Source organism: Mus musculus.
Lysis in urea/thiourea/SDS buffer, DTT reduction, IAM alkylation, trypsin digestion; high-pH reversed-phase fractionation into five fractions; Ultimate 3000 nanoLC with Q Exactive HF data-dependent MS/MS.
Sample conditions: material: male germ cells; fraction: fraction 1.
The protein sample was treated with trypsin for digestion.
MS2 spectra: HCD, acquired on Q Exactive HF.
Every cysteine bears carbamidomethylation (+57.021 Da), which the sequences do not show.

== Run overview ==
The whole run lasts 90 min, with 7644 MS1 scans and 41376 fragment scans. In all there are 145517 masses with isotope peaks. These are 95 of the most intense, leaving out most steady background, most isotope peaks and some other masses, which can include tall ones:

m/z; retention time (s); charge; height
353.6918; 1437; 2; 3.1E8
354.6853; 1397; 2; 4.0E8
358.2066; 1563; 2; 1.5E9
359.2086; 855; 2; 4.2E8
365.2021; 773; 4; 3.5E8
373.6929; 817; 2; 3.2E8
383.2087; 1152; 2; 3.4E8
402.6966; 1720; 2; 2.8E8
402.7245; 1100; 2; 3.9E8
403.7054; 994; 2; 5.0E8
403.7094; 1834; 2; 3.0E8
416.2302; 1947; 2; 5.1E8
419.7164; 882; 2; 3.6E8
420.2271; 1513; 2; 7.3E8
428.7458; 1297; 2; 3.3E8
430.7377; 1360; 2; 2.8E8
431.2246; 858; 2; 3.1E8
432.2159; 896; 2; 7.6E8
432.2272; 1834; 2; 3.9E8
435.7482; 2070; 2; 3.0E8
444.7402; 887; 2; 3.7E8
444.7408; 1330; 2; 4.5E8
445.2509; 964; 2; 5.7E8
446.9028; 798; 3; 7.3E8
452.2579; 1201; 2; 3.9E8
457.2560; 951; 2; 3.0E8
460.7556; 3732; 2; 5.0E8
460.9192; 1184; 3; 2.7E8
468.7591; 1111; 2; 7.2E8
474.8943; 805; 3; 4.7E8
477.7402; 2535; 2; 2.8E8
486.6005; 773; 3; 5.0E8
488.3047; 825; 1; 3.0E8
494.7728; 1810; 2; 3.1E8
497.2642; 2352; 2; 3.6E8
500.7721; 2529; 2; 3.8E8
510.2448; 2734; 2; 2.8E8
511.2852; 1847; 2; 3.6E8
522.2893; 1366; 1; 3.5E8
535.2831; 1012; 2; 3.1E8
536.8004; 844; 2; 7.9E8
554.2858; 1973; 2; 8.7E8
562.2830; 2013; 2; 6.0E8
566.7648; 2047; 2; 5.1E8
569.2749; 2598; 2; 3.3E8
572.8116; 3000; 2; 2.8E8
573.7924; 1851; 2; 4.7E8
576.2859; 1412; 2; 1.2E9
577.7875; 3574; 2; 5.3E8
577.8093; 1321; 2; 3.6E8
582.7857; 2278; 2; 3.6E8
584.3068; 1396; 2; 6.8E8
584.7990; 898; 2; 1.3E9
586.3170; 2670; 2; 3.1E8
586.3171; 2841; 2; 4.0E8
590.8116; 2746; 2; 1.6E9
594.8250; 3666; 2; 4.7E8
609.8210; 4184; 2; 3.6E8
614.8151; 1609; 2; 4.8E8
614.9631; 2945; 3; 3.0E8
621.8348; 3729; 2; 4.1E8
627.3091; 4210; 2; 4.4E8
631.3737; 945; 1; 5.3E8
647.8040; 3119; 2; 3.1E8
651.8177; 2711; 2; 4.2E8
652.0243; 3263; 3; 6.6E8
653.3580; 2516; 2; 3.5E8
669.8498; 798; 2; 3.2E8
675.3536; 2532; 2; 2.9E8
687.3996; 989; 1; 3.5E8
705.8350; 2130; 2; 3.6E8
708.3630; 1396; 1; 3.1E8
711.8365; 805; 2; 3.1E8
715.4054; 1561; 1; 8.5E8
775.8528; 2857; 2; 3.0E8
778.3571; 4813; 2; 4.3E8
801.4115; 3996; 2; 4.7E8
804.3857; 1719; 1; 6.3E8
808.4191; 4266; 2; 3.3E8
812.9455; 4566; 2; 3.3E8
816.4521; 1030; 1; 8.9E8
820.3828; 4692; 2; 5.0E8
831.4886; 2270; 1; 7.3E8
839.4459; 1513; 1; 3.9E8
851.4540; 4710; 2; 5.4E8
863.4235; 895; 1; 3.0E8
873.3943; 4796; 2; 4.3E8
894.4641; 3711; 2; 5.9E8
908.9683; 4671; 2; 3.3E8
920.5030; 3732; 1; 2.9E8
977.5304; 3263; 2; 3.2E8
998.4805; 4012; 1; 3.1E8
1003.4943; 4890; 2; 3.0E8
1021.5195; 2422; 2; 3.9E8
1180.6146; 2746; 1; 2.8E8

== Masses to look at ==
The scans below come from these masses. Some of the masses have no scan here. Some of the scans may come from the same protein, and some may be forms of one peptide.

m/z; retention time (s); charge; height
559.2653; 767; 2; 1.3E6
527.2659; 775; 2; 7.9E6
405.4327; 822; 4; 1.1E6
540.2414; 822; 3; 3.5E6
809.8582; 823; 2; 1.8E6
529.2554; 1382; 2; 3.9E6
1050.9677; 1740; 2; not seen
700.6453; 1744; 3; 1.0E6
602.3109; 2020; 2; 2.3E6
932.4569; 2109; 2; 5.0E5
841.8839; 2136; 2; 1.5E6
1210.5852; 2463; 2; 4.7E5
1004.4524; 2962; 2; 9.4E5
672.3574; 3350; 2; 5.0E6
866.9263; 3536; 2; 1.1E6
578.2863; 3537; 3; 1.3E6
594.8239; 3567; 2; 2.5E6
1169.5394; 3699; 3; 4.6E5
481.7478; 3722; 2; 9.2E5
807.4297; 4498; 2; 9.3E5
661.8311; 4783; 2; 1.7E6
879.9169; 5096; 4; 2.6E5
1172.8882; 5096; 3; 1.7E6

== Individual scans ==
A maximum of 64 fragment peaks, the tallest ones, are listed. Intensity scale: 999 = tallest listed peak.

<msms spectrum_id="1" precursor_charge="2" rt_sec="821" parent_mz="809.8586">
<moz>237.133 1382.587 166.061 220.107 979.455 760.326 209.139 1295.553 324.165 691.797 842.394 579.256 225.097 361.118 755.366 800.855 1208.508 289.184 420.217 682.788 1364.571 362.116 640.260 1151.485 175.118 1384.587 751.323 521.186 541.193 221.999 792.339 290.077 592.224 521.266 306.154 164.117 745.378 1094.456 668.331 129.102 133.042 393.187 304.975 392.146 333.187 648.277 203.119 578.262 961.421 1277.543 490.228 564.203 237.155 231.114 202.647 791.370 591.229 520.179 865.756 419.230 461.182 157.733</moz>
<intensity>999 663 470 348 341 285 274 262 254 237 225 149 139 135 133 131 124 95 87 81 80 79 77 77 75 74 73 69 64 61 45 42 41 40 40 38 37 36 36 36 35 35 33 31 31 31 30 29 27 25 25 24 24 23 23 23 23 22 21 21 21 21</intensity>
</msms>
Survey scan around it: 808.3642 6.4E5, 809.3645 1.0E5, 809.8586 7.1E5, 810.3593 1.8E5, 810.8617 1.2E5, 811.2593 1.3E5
Interpreted peaks:
175.118	y1
333.187	y3
420.217	y4
521.266	y5
668.331	y6
755.366	y7
842.394	y8
979.455	y9
490.228	y9++
1208.508	y12
1295.553	y13
648.277	y13++
1382.587	y14
691.797	y14++
760.326	y15++
237.133	b2
324.165	b3
640.260	b7
1277.543	y13-H2O
1364.571	y14-H2O
682.788	y14-H2O++
751.323	y15-H2O++
306.154	b3-H2O
393.187	b4-H2O
209.139	a2
800.855	prec-H2O++
225.097	internal HS
Proposed peptides: {"VHSSGGDHSSFTSGTR": 0.99}

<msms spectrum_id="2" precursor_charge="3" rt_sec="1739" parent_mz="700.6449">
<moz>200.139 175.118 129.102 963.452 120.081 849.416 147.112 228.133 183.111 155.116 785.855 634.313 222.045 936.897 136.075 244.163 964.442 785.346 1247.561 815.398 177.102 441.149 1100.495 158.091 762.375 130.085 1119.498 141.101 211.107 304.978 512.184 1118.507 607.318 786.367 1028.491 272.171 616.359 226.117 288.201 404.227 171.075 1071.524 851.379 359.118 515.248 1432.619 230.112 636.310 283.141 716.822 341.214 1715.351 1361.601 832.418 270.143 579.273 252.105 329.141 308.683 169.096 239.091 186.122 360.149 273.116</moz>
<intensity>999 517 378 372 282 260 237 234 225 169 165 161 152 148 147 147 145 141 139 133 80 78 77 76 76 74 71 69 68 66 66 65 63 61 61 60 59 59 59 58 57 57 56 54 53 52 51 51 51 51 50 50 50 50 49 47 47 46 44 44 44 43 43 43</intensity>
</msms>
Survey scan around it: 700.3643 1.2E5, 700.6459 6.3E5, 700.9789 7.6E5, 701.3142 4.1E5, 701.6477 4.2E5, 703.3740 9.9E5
Interpreted peaks:
175.118	y1
404.227	y3
634.313	y5
762.375	y6
849.416	y7
963.452	y8
1100.495	y9
1247.561	y10
1361.601	y11
1432.619	y12
716.822	y12++
785.346	y13++
936.897	y16++
228.133	b2
158.091	y1-NH3
515.248	y4-H2O
211.107	b2-NH3
1119.498	b10-H2O
200.139	a2
230.112	internal QT
252.105	internal HN
441.149	internal GDMH
120.081	imm(F)
785.855	y13++ iso1
Proposed peptides: {"NLGDMHANFHNSQTEQTR": 0.99}

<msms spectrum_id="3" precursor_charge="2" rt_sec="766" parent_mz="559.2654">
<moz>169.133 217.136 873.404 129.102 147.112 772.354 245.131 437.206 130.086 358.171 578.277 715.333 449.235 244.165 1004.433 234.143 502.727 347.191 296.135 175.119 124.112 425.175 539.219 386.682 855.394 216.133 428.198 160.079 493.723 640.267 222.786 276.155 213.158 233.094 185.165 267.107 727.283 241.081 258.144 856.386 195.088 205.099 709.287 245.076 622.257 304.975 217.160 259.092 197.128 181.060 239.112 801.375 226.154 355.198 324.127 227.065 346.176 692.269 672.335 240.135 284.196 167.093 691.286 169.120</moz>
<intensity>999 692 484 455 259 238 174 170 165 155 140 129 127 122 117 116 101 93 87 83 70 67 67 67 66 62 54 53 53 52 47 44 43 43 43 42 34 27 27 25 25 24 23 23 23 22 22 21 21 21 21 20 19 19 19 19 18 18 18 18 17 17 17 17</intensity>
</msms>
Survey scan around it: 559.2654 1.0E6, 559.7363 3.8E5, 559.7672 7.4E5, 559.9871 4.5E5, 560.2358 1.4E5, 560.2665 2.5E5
Interpreted peaks:
147.112	y1
234.143	y2
449.235	y4
578.277	y5
715.333	y6
358.171	y6++
772.354	y7
386.682	y7++
873.404	y8
437.206	y8++
1004.433	y9
502.727	y9++
245.131	b2
346.176	b3
129.102	y1-H2O
130.086	y1-NH3
216.133	y2-H2O
855.394	y8-H2O
428.198	y8-H2O++
493.723	y9-H2O++
217.136	a2
167.093	internal GH-CO
195.088	internal GH
205.099	internal MT-CO
233.094	internal MT
239.112	internal HE-CO
267.107	internal HE
296.135	internal TGH
324.127	internal GHE
425.175	internal TGHE
Proposed peptides: {"LMTGHENTSK": 0.99}

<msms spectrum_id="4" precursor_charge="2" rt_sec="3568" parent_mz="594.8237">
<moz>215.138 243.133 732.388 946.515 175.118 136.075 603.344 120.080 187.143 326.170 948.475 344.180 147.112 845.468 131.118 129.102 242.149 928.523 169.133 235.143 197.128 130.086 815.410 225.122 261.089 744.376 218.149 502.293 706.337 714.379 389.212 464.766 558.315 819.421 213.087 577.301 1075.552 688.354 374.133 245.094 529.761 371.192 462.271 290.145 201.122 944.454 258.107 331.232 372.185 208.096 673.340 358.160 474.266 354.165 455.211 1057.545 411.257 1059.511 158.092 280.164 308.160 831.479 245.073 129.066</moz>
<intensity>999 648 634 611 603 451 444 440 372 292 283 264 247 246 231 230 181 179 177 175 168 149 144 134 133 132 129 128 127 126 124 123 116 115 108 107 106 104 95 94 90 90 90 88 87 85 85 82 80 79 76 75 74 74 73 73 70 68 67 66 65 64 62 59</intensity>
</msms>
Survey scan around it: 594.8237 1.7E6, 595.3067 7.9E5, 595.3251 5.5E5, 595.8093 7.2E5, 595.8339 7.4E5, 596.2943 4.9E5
Interpreted peaks:
175.118	y1
290.145	y2
389.212	y3
502.293	y4
603.344	y5
732.388	y6
845.468	y7
946.515	y8
1075.552	y9
243.133	b2
344.180	b3
158.092	y1-NH3
372.185	y3-NH3
714.379	y6-H2O
1057.545	y9-H2O
225.122	b2-H2O
326.170	b3-H2O
215.138	a2
Proposed peptides: {"LETLETIVDR": 0.99}
Likely also present: IQELEDMLAK, charge 2, m/z 595.31; its peaks: y1 147.112, y2 218.149, b2 242.149, y3 331.232, b3 371.192, y4 462.271, y5 577.301, y6 706.337, y7 819.421

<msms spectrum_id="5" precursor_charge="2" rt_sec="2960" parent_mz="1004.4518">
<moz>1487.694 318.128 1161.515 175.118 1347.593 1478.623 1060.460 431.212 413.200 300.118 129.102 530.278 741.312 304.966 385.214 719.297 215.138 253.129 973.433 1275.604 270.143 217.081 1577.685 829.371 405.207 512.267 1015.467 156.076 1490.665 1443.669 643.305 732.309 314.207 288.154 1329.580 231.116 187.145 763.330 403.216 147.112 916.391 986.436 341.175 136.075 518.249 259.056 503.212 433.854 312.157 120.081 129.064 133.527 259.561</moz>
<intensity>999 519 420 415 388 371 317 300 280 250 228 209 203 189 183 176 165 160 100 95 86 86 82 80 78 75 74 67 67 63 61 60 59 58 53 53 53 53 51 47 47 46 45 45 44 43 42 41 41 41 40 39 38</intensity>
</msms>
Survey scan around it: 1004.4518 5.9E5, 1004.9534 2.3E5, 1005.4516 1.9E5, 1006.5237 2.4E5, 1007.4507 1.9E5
Interpreted peaks:
147.112	y1
385.214	y3
829.371	y7
916.391	y8
973.433	y9
1060.460	y10
1161.515	y11
1347.593	y12
1478.623	y13
1577.685	y14
217.081	b2
318.128	b3
431.212	b4
530.278	b5
129.102	y1-H2O
1329.580	y12-H2O
300.118	b3-H2O
413.200	b4-H2O
512.267	b5-H2O
643.305	b6-H2O
1490.665	b14-H2O
403.216	a4
187.145	internal TL-CO
215.138	internal TL
231.116	internal VM
314.207	internal TLV
Proposed peptides: {"TDTLVMWTSGSSQNDTHK": 0.99}

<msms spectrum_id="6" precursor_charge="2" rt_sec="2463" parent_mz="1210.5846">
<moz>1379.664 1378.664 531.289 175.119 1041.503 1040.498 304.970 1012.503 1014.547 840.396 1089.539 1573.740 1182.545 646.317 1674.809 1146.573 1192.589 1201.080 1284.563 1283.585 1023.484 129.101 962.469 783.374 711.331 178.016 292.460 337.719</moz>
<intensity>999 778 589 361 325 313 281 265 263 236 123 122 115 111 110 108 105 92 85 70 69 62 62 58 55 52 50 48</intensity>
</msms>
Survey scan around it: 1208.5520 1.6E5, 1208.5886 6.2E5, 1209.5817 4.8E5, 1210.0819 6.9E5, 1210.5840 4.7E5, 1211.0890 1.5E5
Interpreted peaks:
175.119	y1
531.289	y5
646.317	y6
783.374	y7
840.396	y8
1182.545	y11
1378.664	y13
1040.498	b10
1023.484	b10-NH3
1012.503	a10
1201.080	prec-NH3++
1041.503	b10 iso1
1379.664	y13 iso1
Proposed peptides: {"ITSNSLETGHPVENVGHDLGGER with an M+2 precursor": 0.90}

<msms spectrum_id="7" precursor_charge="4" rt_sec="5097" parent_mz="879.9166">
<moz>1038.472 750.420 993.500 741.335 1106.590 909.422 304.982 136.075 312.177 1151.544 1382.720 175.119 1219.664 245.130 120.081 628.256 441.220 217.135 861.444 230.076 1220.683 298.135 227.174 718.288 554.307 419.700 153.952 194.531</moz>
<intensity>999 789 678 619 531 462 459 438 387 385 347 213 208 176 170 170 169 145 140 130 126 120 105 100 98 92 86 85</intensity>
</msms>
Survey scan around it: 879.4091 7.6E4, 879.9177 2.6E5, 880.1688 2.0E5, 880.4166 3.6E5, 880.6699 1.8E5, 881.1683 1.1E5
Interpreted peaks:
175.119	y1
312.177	y2
441.220	y3
554.307	y4
750.420	y6
993.500	y8
1106.590	y9
1219.664	y10
1382.720	y11
741.335	b7
909.422	b9
1038.472	b10
1151.544	b11
861.444	y7-NH3
217.135	internal LM-CO
227.174	internal LL
230.076	internal DN
245.130	internal LM
298.135	internal PAE
628.256	internal PGQTED
136.075	imm(Y)
Proposed peptides: {"LPGQTEDPAELMLDNYDTMYLLDQPVIEHR": 0.90}

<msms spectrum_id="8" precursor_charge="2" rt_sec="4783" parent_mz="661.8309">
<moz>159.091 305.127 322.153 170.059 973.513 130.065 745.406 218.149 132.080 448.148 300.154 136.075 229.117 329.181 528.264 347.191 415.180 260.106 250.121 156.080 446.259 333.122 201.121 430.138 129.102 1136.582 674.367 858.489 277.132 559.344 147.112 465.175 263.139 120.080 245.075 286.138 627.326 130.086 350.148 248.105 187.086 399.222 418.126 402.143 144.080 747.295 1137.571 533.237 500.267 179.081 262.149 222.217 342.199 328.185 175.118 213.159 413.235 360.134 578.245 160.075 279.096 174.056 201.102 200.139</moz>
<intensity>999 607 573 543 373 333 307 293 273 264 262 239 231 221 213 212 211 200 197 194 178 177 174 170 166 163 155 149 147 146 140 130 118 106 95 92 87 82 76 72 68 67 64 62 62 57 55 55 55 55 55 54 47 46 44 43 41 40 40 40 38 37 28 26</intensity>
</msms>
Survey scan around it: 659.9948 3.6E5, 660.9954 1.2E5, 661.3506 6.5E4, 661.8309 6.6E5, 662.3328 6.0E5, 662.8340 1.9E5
Interpreted peaks:
147.112	y1
218.149	y2
347.191	y3
446.259	y4
559.344	y5
674.367	y6
745.406	y7
858.489	y8
973.513	y9
1136.582	y10
350.148	b2
465.175	b3
129.102	y1-H2O
130.086	y1-NH3
200.139	y2-H2O
201.121	y2-NH3
329.181	y3-H2O
322.153	a2
213.159	internal LV
229.117	internal DI
279.096	internal YD
300.154	internal DIA
328.185	internal DLV
342.199	internal LVE
399.222	internal ADLV
413.235	internal IADL
415.180	internal DIAD
136.075	imm(Y)
159.091	imm(W)
Proposed peptides: {"WYDIADLVEAK": 0.99}

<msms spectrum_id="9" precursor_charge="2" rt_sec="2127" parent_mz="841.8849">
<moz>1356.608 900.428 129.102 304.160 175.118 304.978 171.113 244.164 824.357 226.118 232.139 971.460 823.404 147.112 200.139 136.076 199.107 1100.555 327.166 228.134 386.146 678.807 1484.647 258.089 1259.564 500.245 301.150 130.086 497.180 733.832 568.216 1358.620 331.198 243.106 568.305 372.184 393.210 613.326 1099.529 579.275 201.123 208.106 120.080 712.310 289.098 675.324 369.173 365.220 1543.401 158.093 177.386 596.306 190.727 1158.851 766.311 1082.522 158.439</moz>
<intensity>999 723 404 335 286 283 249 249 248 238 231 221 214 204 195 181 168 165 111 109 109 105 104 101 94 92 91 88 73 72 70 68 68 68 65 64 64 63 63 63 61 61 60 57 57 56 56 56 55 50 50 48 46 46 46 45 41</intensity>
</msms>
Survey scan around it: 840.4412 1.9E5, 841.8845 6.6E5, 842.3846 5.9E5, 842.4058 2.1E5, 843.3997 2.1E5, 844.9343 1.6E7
Interpreted peaks:
175.118	y1
232.139	y2
675.324	y5
900.428	y7
971.460	y8
1099.529	y9
1259.564	y10
1356.608	y11
678.807	y11++
1484.647	y12
199.107	b2
327.166	b3
712.310	b6
158.093	y1-NH3
733.832	y12-H2O++
766.311	b7-NH3
171.113	a2
226.118	internal PQ
258.089	internal PC
289.098	internal CQ
386.146	internal QPC
Proposed peptides: {"TPQPCQAPQQWEGR": 0.99}

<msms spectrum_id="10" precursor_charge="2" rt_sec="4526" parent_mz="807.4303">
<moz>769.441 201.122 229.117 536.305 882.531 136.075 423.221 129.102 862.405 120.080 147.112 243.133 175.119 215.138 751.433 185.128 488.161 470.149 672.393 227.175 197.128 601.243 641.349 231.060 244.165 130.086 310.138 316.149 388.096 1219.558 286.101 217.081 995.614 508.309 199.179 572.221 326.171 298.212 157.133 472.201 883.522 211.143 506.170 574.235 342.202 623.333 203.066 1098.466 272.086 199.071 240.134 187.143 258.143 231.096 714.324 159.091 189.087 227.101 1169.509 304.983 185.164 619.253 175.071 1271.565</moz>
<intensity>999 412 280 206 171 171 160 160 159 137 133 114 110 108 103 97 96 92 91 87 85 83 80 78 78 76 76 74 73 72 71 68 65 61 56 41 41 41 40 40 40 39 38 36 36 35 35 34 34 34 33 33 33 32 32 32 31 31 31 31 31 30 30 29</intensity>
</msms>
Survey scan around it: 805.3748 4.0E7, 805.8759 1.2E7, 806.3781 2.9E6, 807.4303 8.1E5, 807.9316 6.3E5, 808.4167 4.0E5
Interpreted peaks:
147.112	y1
672.393	y6
769.441	y7
882.531	y8
995.614	y9
217.081	b2
506.170	b5
619.253	b6
129.102	y1-H2O
130.086	y1-NH3
751.433	y7-H2O
199.071	b2-H2O
286.101	b3-H2O
488.161	b5-H2O
601.243	b6-H2O
714.324	b7-H2O
189.087	a2
310.138	internal PPD
316.149	internal SDL
326.171	internal PDI
342.202	internal DLL
423.221	internal LPPD
536.305	internal PPDII
623.333	internal PPDIIS
Proposed peptides: {"ESSSDLLLPPDIISK": 0.99}

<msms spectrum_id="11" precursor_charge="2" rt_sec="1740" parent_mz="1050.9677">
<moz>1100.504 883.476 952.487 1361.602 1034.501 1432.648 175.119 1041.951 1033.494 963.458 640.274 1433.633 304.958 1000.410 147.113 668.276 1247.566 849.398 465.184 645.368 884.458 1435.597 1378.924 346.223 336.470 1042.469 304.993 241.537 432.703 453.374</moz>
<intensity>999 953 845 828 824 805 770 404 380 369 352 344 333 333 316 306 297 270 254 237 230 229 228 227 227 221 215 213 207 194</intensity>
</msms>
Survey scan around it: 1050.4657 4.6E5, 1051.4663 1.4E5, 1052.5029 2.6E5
Interpreted peaks:
175.119	y1
849.398	y7
963.458	y8
1100.504	y9
1247.566	y10
1361.602	y11
1432.648	y12
668.276	b6
1000.410	b9
1041.951	prec-NH3++
Proposed peptides: {"NLGDMHANFHNSQTEQTR with an M+1 precursor": 0.90}

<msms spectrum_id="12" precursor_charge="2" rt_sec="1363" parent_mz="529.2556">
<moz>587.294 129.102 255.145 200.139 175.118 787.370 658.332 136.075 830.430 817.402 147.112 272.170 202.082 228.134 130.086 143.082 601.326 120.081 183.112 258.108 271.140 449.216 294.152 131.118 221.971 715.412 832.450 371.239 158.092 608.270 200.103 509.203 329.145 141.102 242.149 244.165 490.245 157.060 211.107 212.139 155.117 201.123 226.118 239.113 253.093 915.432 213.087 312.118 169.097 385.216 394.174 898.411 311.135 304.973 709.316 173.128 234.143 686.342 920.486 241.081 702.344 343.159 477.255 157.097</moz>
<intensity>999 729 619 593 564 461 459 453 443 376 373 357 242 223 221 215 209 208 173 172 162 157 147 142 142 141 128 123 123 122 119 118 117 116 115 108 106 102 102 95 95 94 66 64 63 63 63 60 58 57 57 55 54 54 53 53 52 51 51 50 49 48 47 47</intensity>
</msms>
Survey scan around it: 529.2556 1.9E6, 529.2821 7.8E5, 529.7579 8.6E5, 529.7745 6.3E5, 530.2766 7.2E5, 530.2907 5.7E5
Interpreted peaks:
175.118	y1
272.170	y2
490.245	y4
587.294	y5
294.152	y5++
658.332	y6
787.370	y7
915.432	y8
143.082	b2
271.140	b3
158.092	y1-NH3
255.145	y2-NH3
898.411	y8-NH3
449.216	y8-H2O++
311.135	internal AQE-H2O
329.145	internal AQE
Proposed peptides: {"AAQEAPSMPR": 0.99}

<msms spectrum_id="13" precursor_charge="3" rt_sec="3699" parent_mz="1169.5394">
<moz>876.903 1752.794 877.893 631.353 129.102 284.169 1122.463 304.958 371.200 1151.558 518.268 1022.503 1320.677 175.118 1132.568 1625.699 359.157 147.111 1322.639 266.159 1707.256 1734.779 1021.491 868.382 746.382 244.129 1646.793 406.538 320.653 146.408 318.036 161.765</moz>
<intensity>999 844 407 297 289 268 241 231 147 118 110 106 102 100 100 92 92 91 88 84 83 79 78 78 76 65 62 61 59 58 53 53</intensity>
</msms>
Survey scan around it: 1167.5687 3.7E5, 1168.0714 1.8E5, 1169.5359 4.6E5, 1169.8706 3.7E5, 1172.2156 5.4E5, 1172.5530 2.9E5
Interpreted peaks: nothing assigned
Proposed peptides: none found

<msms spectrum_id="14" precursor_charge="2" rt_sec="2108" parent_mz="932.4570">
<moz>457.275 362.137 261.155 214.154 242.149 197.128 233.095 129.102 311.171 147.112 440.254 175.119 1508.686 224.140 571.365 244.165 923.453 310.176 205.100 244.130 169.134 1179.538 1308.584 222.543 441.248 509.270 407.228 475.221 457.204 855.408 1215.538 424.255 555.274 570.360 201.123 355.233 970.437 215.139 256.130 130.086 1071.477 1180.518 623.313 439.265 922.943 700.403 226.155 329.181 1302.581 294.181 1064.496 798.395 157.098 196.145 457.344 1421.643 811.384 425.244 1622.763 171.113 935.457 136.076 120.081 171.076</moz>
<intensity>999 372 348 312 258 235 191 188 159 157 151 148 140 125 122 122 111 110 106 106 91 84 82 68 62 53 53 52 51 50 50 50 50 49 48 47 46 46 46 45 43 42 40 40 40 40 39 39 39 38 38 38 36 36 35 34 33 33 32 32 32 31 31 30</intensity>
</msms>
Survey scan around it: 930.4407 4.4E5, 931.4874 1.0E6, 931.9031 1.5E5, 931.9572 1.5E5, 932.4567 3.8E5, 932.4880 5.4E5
Interpreted peaks:
147.112	y1
310.176	y2
555.274	y5
798.395	y7
935.457	y8
1064.496	y9
1179.538	y10
1308.584	y11
1421.643	y12
1508.686	y13
811.384	y14++
242.149	b2
355.233	b3
129.102	y1-H2O
130.086	y1-NH3
224.140	b2-H2O
424.255	b4-H2O
425.244	b4-NH3
214.154	a2
922.943	prec-H2O++
923.453	prec-NH3++
136.076	imm(Y)
Proposed peptides: {"QLISLEDEHKDSSAYK with an M+1 precursor": 0.99}

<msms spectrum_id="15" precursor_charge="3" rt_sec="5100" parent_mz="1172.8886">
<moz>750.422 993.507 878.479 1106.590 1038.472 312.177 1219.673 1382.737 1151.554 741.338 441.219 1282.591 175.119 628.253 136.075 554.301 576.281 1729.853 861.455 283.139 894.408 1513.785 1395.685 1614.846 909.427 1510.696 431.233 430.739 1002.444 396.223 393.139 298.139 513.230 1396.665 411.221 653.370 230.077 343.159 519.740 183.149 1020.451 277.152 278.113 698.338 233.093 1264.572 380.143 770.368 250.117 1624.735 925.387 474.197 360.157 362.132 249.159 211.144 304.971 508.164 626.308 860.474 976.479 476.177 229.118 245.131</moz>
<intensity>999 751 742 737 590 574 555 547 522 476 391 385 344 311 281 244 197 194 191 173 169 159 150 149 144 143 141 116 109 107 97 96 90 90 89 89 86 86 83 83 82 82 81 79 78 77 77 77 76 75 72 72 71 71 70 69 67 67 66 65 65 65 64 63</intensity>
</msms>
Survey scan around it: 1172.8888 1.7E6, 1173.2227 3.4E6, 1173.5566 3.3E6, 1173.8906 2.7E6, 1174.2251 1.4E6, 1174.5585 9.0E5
Interpreted peaks:
175.119	y1
312.177	y2
441.219	y3
554.301	y4
653.370	y5
750.422	y6
878.479	y7
993.507	y8
1106.590	y9
1219.673	y10
1382.737	y11
1513.785	y12
1729.853	y14
211.144	b2
396.223	b4
626.308	b6
741.338	b7
909.427	b9
1038.472	b10
1151.554	b11
1282.591	b12
1395.685	b13
1510.696	b14
1624.735	b15
860.474	y7-H2O
861.455	y7-NH3
430.739	y7-H2O++
431.233	y7-NH3++
976.479	y8-NH3
1020.451	b10-H2O
1264.572	b12-H2O
183.149	a2
229.118	internal LD
230.077	internal DN
233.093	internal TM
245.131	internal LM
249.159	internal YL-CO
250.117	internal NY-CO
277.152	internal YL
278.113	internal NY
298.139	internal PAE
343.159	internal LDN
360.157	internal MLD
362.132	internal YDT-H2O
380.143	internal YDT
393.139	internal DNY
411.221	internal PAEL
474.197	internal MLDN
508.164	internal DNYD
136.075	imm(Y)
Proposed peptides: {"PLGQTEDPAELMLDNYDTMYLLDQPVIEHR": 0.45, "LPGQTEDPAELMLDNYDTMYLLDQPVIEHR": 0.25, "other": 0.30}
These differ by one swap of neighbours.

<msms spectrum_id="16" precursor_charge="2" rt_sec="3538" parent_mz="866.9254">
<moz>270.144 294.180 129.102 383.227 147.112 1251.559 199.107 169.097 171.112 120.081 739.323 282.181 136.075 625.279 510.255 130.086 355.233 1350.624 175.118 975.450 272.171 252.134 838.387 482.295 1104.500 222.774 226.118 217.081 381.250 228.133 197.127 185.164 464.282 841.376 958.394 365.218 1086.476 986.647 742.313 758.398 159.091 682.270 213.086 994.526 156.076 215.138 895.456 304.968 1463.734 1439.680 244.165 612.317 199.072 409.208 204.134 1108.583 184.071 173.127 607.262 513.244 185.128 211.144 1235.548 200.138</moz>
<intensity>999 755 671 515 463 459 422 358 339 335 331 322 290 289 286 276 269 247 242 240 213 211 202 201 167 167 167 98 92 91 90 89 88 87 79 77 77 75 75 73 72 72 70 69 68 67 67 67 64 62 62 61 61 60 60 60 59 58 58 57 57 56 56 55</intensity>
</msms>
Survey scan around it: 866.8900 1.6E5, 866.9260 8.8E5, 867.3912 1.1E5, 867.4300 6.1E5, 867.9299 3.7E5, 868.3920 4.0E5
Interpreted peaks:
147.112	y1
294.180	y2
409.208	y3
510.255	y4
625.279	y5
739.323	y6
838.387	y7
975.450	y8
1104.500	y9
1251.559	y10
1350.624	y11
199.107	b2
270.144	b3
383.227	b4
482.295	b5
758.398	b7
895.456	b8
994.526	b9
1108.583	b10
1439.680	b13
129.102	y1-H2O
130.086	y1-NH3
607.262	y5-H2O
1086.476	y9-H2O
252.134	b3-H2O
365.218	b4-H2O
464.282	b5-H2O
171.112	a2
355.233	a4
169.097	internal PA
185.128	internal AL
199.072	internal N(+0.98)T-H2O
217.081	internal N(+0.98)T
282.181	internal PAL
381.250	internal PALV
513.244	internal VFEH
120.081	imm(F)
Proposed peptides: {"TPALVFEHVNN(+0.98)TDFK": 0.98}

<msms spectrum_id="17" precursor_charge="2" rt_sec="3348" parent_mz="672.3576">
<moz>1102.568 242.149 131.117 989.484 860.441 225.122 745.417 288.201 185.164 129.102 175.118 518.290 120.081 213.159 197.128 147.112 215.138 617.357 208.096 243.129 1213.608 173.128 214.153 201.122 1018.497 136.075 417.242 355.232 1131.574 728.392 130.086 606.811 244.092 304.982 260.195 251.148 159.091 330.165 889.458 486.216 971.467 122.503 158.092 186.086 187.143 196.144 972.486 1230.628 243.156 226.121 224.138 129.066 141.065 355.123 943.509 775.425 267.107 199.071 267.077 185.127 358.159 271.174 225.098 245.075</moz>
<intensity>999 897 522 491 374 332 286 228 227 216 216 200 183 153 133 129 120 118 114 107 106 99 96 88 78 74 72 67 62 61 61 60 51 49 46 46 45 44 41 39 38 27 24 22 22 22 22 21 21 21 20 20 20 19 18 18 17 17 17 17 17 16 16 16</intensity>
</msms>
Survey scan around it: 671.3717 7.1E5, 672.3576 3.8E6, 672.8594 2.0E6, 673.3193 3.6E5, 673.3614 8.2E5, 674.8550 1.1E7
Interpreted peaks:
175.118	y1
288.201	y2
417.242	y3
518.290	y4
617.357	y5
745.417	y6
860.441	y7
989.484	y8
1102.568	y9
1230.628	y10
242.149	b2
355.232	b3
158.092	y1-NH3
271.174	y2-NH3
728.392	y6-NH3
971.467	y8-H2O
1213.608	y10-NH3
606.811	y10-H2O++
224.138	b2-H2O
225.122	b2-NH3
214.153	a2
173.128	internal VT-CO
201.122	internal VT
244.092	internal DQ
245.075	internal ED
330.165	internal VTE
358.159	internal LED
486.216	internal QLED
Proposed peptides: {"LQLEDQVTELR": 0.99}

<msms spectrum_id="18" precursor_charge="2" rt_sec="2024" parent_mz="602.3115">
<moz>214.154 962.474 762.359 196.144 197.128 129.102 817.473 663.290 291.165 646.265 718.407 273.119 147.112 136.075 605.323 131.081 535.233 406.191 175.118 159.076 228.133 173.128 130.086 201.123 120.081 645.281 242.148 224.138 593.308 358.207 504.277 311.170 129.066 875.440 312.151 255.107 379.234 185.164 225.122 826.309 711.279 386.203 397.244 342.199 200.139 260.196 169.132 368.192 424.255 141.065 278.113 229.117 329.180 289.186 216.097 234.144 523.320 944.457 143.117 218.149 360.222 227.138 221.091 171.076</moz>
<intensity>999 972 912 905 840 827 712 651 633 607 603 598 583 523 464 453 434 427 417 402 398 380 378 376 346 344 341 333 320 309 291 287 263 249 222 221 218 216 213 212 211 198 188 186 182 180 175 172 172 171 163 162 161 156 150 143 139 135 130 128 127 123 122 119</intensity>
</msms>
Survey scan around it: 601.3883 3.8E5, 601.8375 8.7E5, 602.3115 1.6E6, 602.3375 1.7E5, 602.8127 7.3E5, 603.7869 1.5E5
Interpreted peaks:
147.112	y1
234.144	y2
291.165	y3
406.191	y4
535.233	y5
663.290	y6
762.359	y7
875.440	y8
962.474	y9
242.148	b2
329.180	b3
129.102	y1-H2O
130.086	y1-NH3
645.281	y6-H2O
646.265	y6-NH3
944.457	y9-H2O
224.138	b2-H2O
225.122	b2-NH3
311.170	b3-H2O
312.151	b3-NH3
424.255	b4-H2O
523.320	b5-H2O
214.154	a2
593.308	prec-H2O++
173.128	internal LS-CO
200.139	internal VQ-CO
201.123	internal LS
228.133	internal VQ
Proposed peptides: {"QLSLVQEDGSK": 0.99}

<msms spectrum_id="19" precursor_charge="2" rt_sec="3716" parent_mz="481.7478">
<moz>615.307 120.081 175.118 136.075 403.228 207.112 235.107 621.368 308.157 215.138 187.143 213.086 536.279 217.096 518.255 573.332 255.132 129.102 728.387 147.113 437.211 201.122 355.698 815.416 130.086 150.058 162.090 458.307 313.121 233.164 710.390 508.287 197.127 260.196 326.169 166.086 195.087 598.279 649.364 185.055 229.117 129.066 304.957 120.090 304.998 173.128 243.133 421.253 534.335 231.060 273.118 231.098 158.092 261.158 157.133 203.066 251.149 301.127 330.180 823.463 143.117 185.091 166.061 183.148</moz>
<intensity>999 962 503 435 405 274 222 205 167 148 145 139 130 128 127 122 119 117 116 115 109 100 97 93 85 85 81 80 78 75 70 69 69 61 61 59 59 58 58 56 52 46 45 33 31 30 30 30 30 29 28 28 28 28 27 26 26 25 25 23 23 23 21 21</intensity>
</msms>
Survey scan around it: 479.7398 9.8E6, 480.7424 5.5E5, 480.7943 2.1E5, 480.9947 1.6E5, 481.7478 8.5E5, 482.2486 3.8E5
Interpreted peaks:
175.118	y1
403.228	y3
518.255	y4
615.307	y5
308.157	y5++
728.387	y6
815.416	y7
235.107	b2
158.092	y1-NH3
273.118	y2-NH3
598.279	y5-NH3
217.096	b2-H2O
330.180	b3-H2O
207.112	a2
173.128	internal SI-CO
185.091	internal PD-CO
201.122	internal SI
213.086	internal PD
229.117	internal DL
326.169	internal IPD
120.081	imm(F)
Proposed peptides: {"FSIPDLDR": 0.99}

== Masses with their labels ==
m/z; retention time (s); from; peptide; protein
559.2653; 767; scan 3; LMTGHENTSK; Znf318
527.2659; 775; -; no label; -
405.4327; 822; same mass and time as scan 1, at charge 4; VHSSGGDHSSFTSGTR; Znf318
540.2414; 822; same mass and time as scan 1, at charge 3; VHSSGGDHSSFTSGTR; Znf318
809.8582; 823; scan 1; VHSSGGDHSSFTSGTR; Znf318
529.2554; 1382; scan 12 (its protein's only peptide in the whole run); AAQEAPSMPR; Ado (rests on one peptide)
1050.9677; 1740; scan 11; NLGDMHANFHNSQTEQTR with an M+1 precursor; Znf318
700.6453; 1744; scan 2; NLGDMHANFHNSQTEQTR; Znf318
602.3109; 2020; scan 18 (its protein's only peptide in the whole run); QLSLVQEDGSK; Ncaph2 (rests on one peptide)
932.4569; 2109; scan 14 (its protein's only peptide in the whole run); QLISLEDEHKDSSAYK with an M+1 precursor; Ica1 (rests on one peptide)
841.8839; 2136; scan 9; TPQPCQAPQQWEGR; Epdr1
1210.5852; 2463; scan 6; ITSNSLETGHPVENVGHDLGGER with an M+2 precursor; Znf318
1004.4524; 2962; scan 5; TDTLVMWTSGSSQNDTHK; Znf318
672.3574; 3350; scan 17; LQLEDQVTELR; Calcoco1
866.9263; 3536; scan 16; TPALVFEHVNN(+0.98)TDFK; Csnk2a1
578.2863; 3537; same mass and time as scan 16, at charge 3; TPALVFEHVNN(+0.98)TDFK; Csnk2a1
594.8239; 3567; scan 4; LETLETIVDR; Prkag2
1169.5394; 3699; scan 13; no label; -
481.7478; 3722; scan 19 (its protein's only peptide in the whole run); FSIPDLDR; Dpcd (rests on one peptide)
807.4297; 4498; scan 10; ESSSDLLLPPDIISK; Znf318
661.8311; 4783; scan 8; WYDIADLVEAK; Katna1
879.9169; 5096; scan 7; LPGQTEDPAELMLDNYDTMYLLDQPVIEHR; Las1l
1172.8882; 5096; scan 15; PLGQTEDPAELMLDNYDTMYLLDQPVIEHR (only a guess); -

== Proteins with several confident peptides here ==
- Scans 1, 2, 3, 5, 6, 10 and 11: 6 peptides of Zinc finger protein 318 (Znf318, Q99PP2). These scans cover residues 316-331, 1419-1433, 1720-1737, 1863-1872, 1969-1986 and 2052-2074 of its 2237 residues.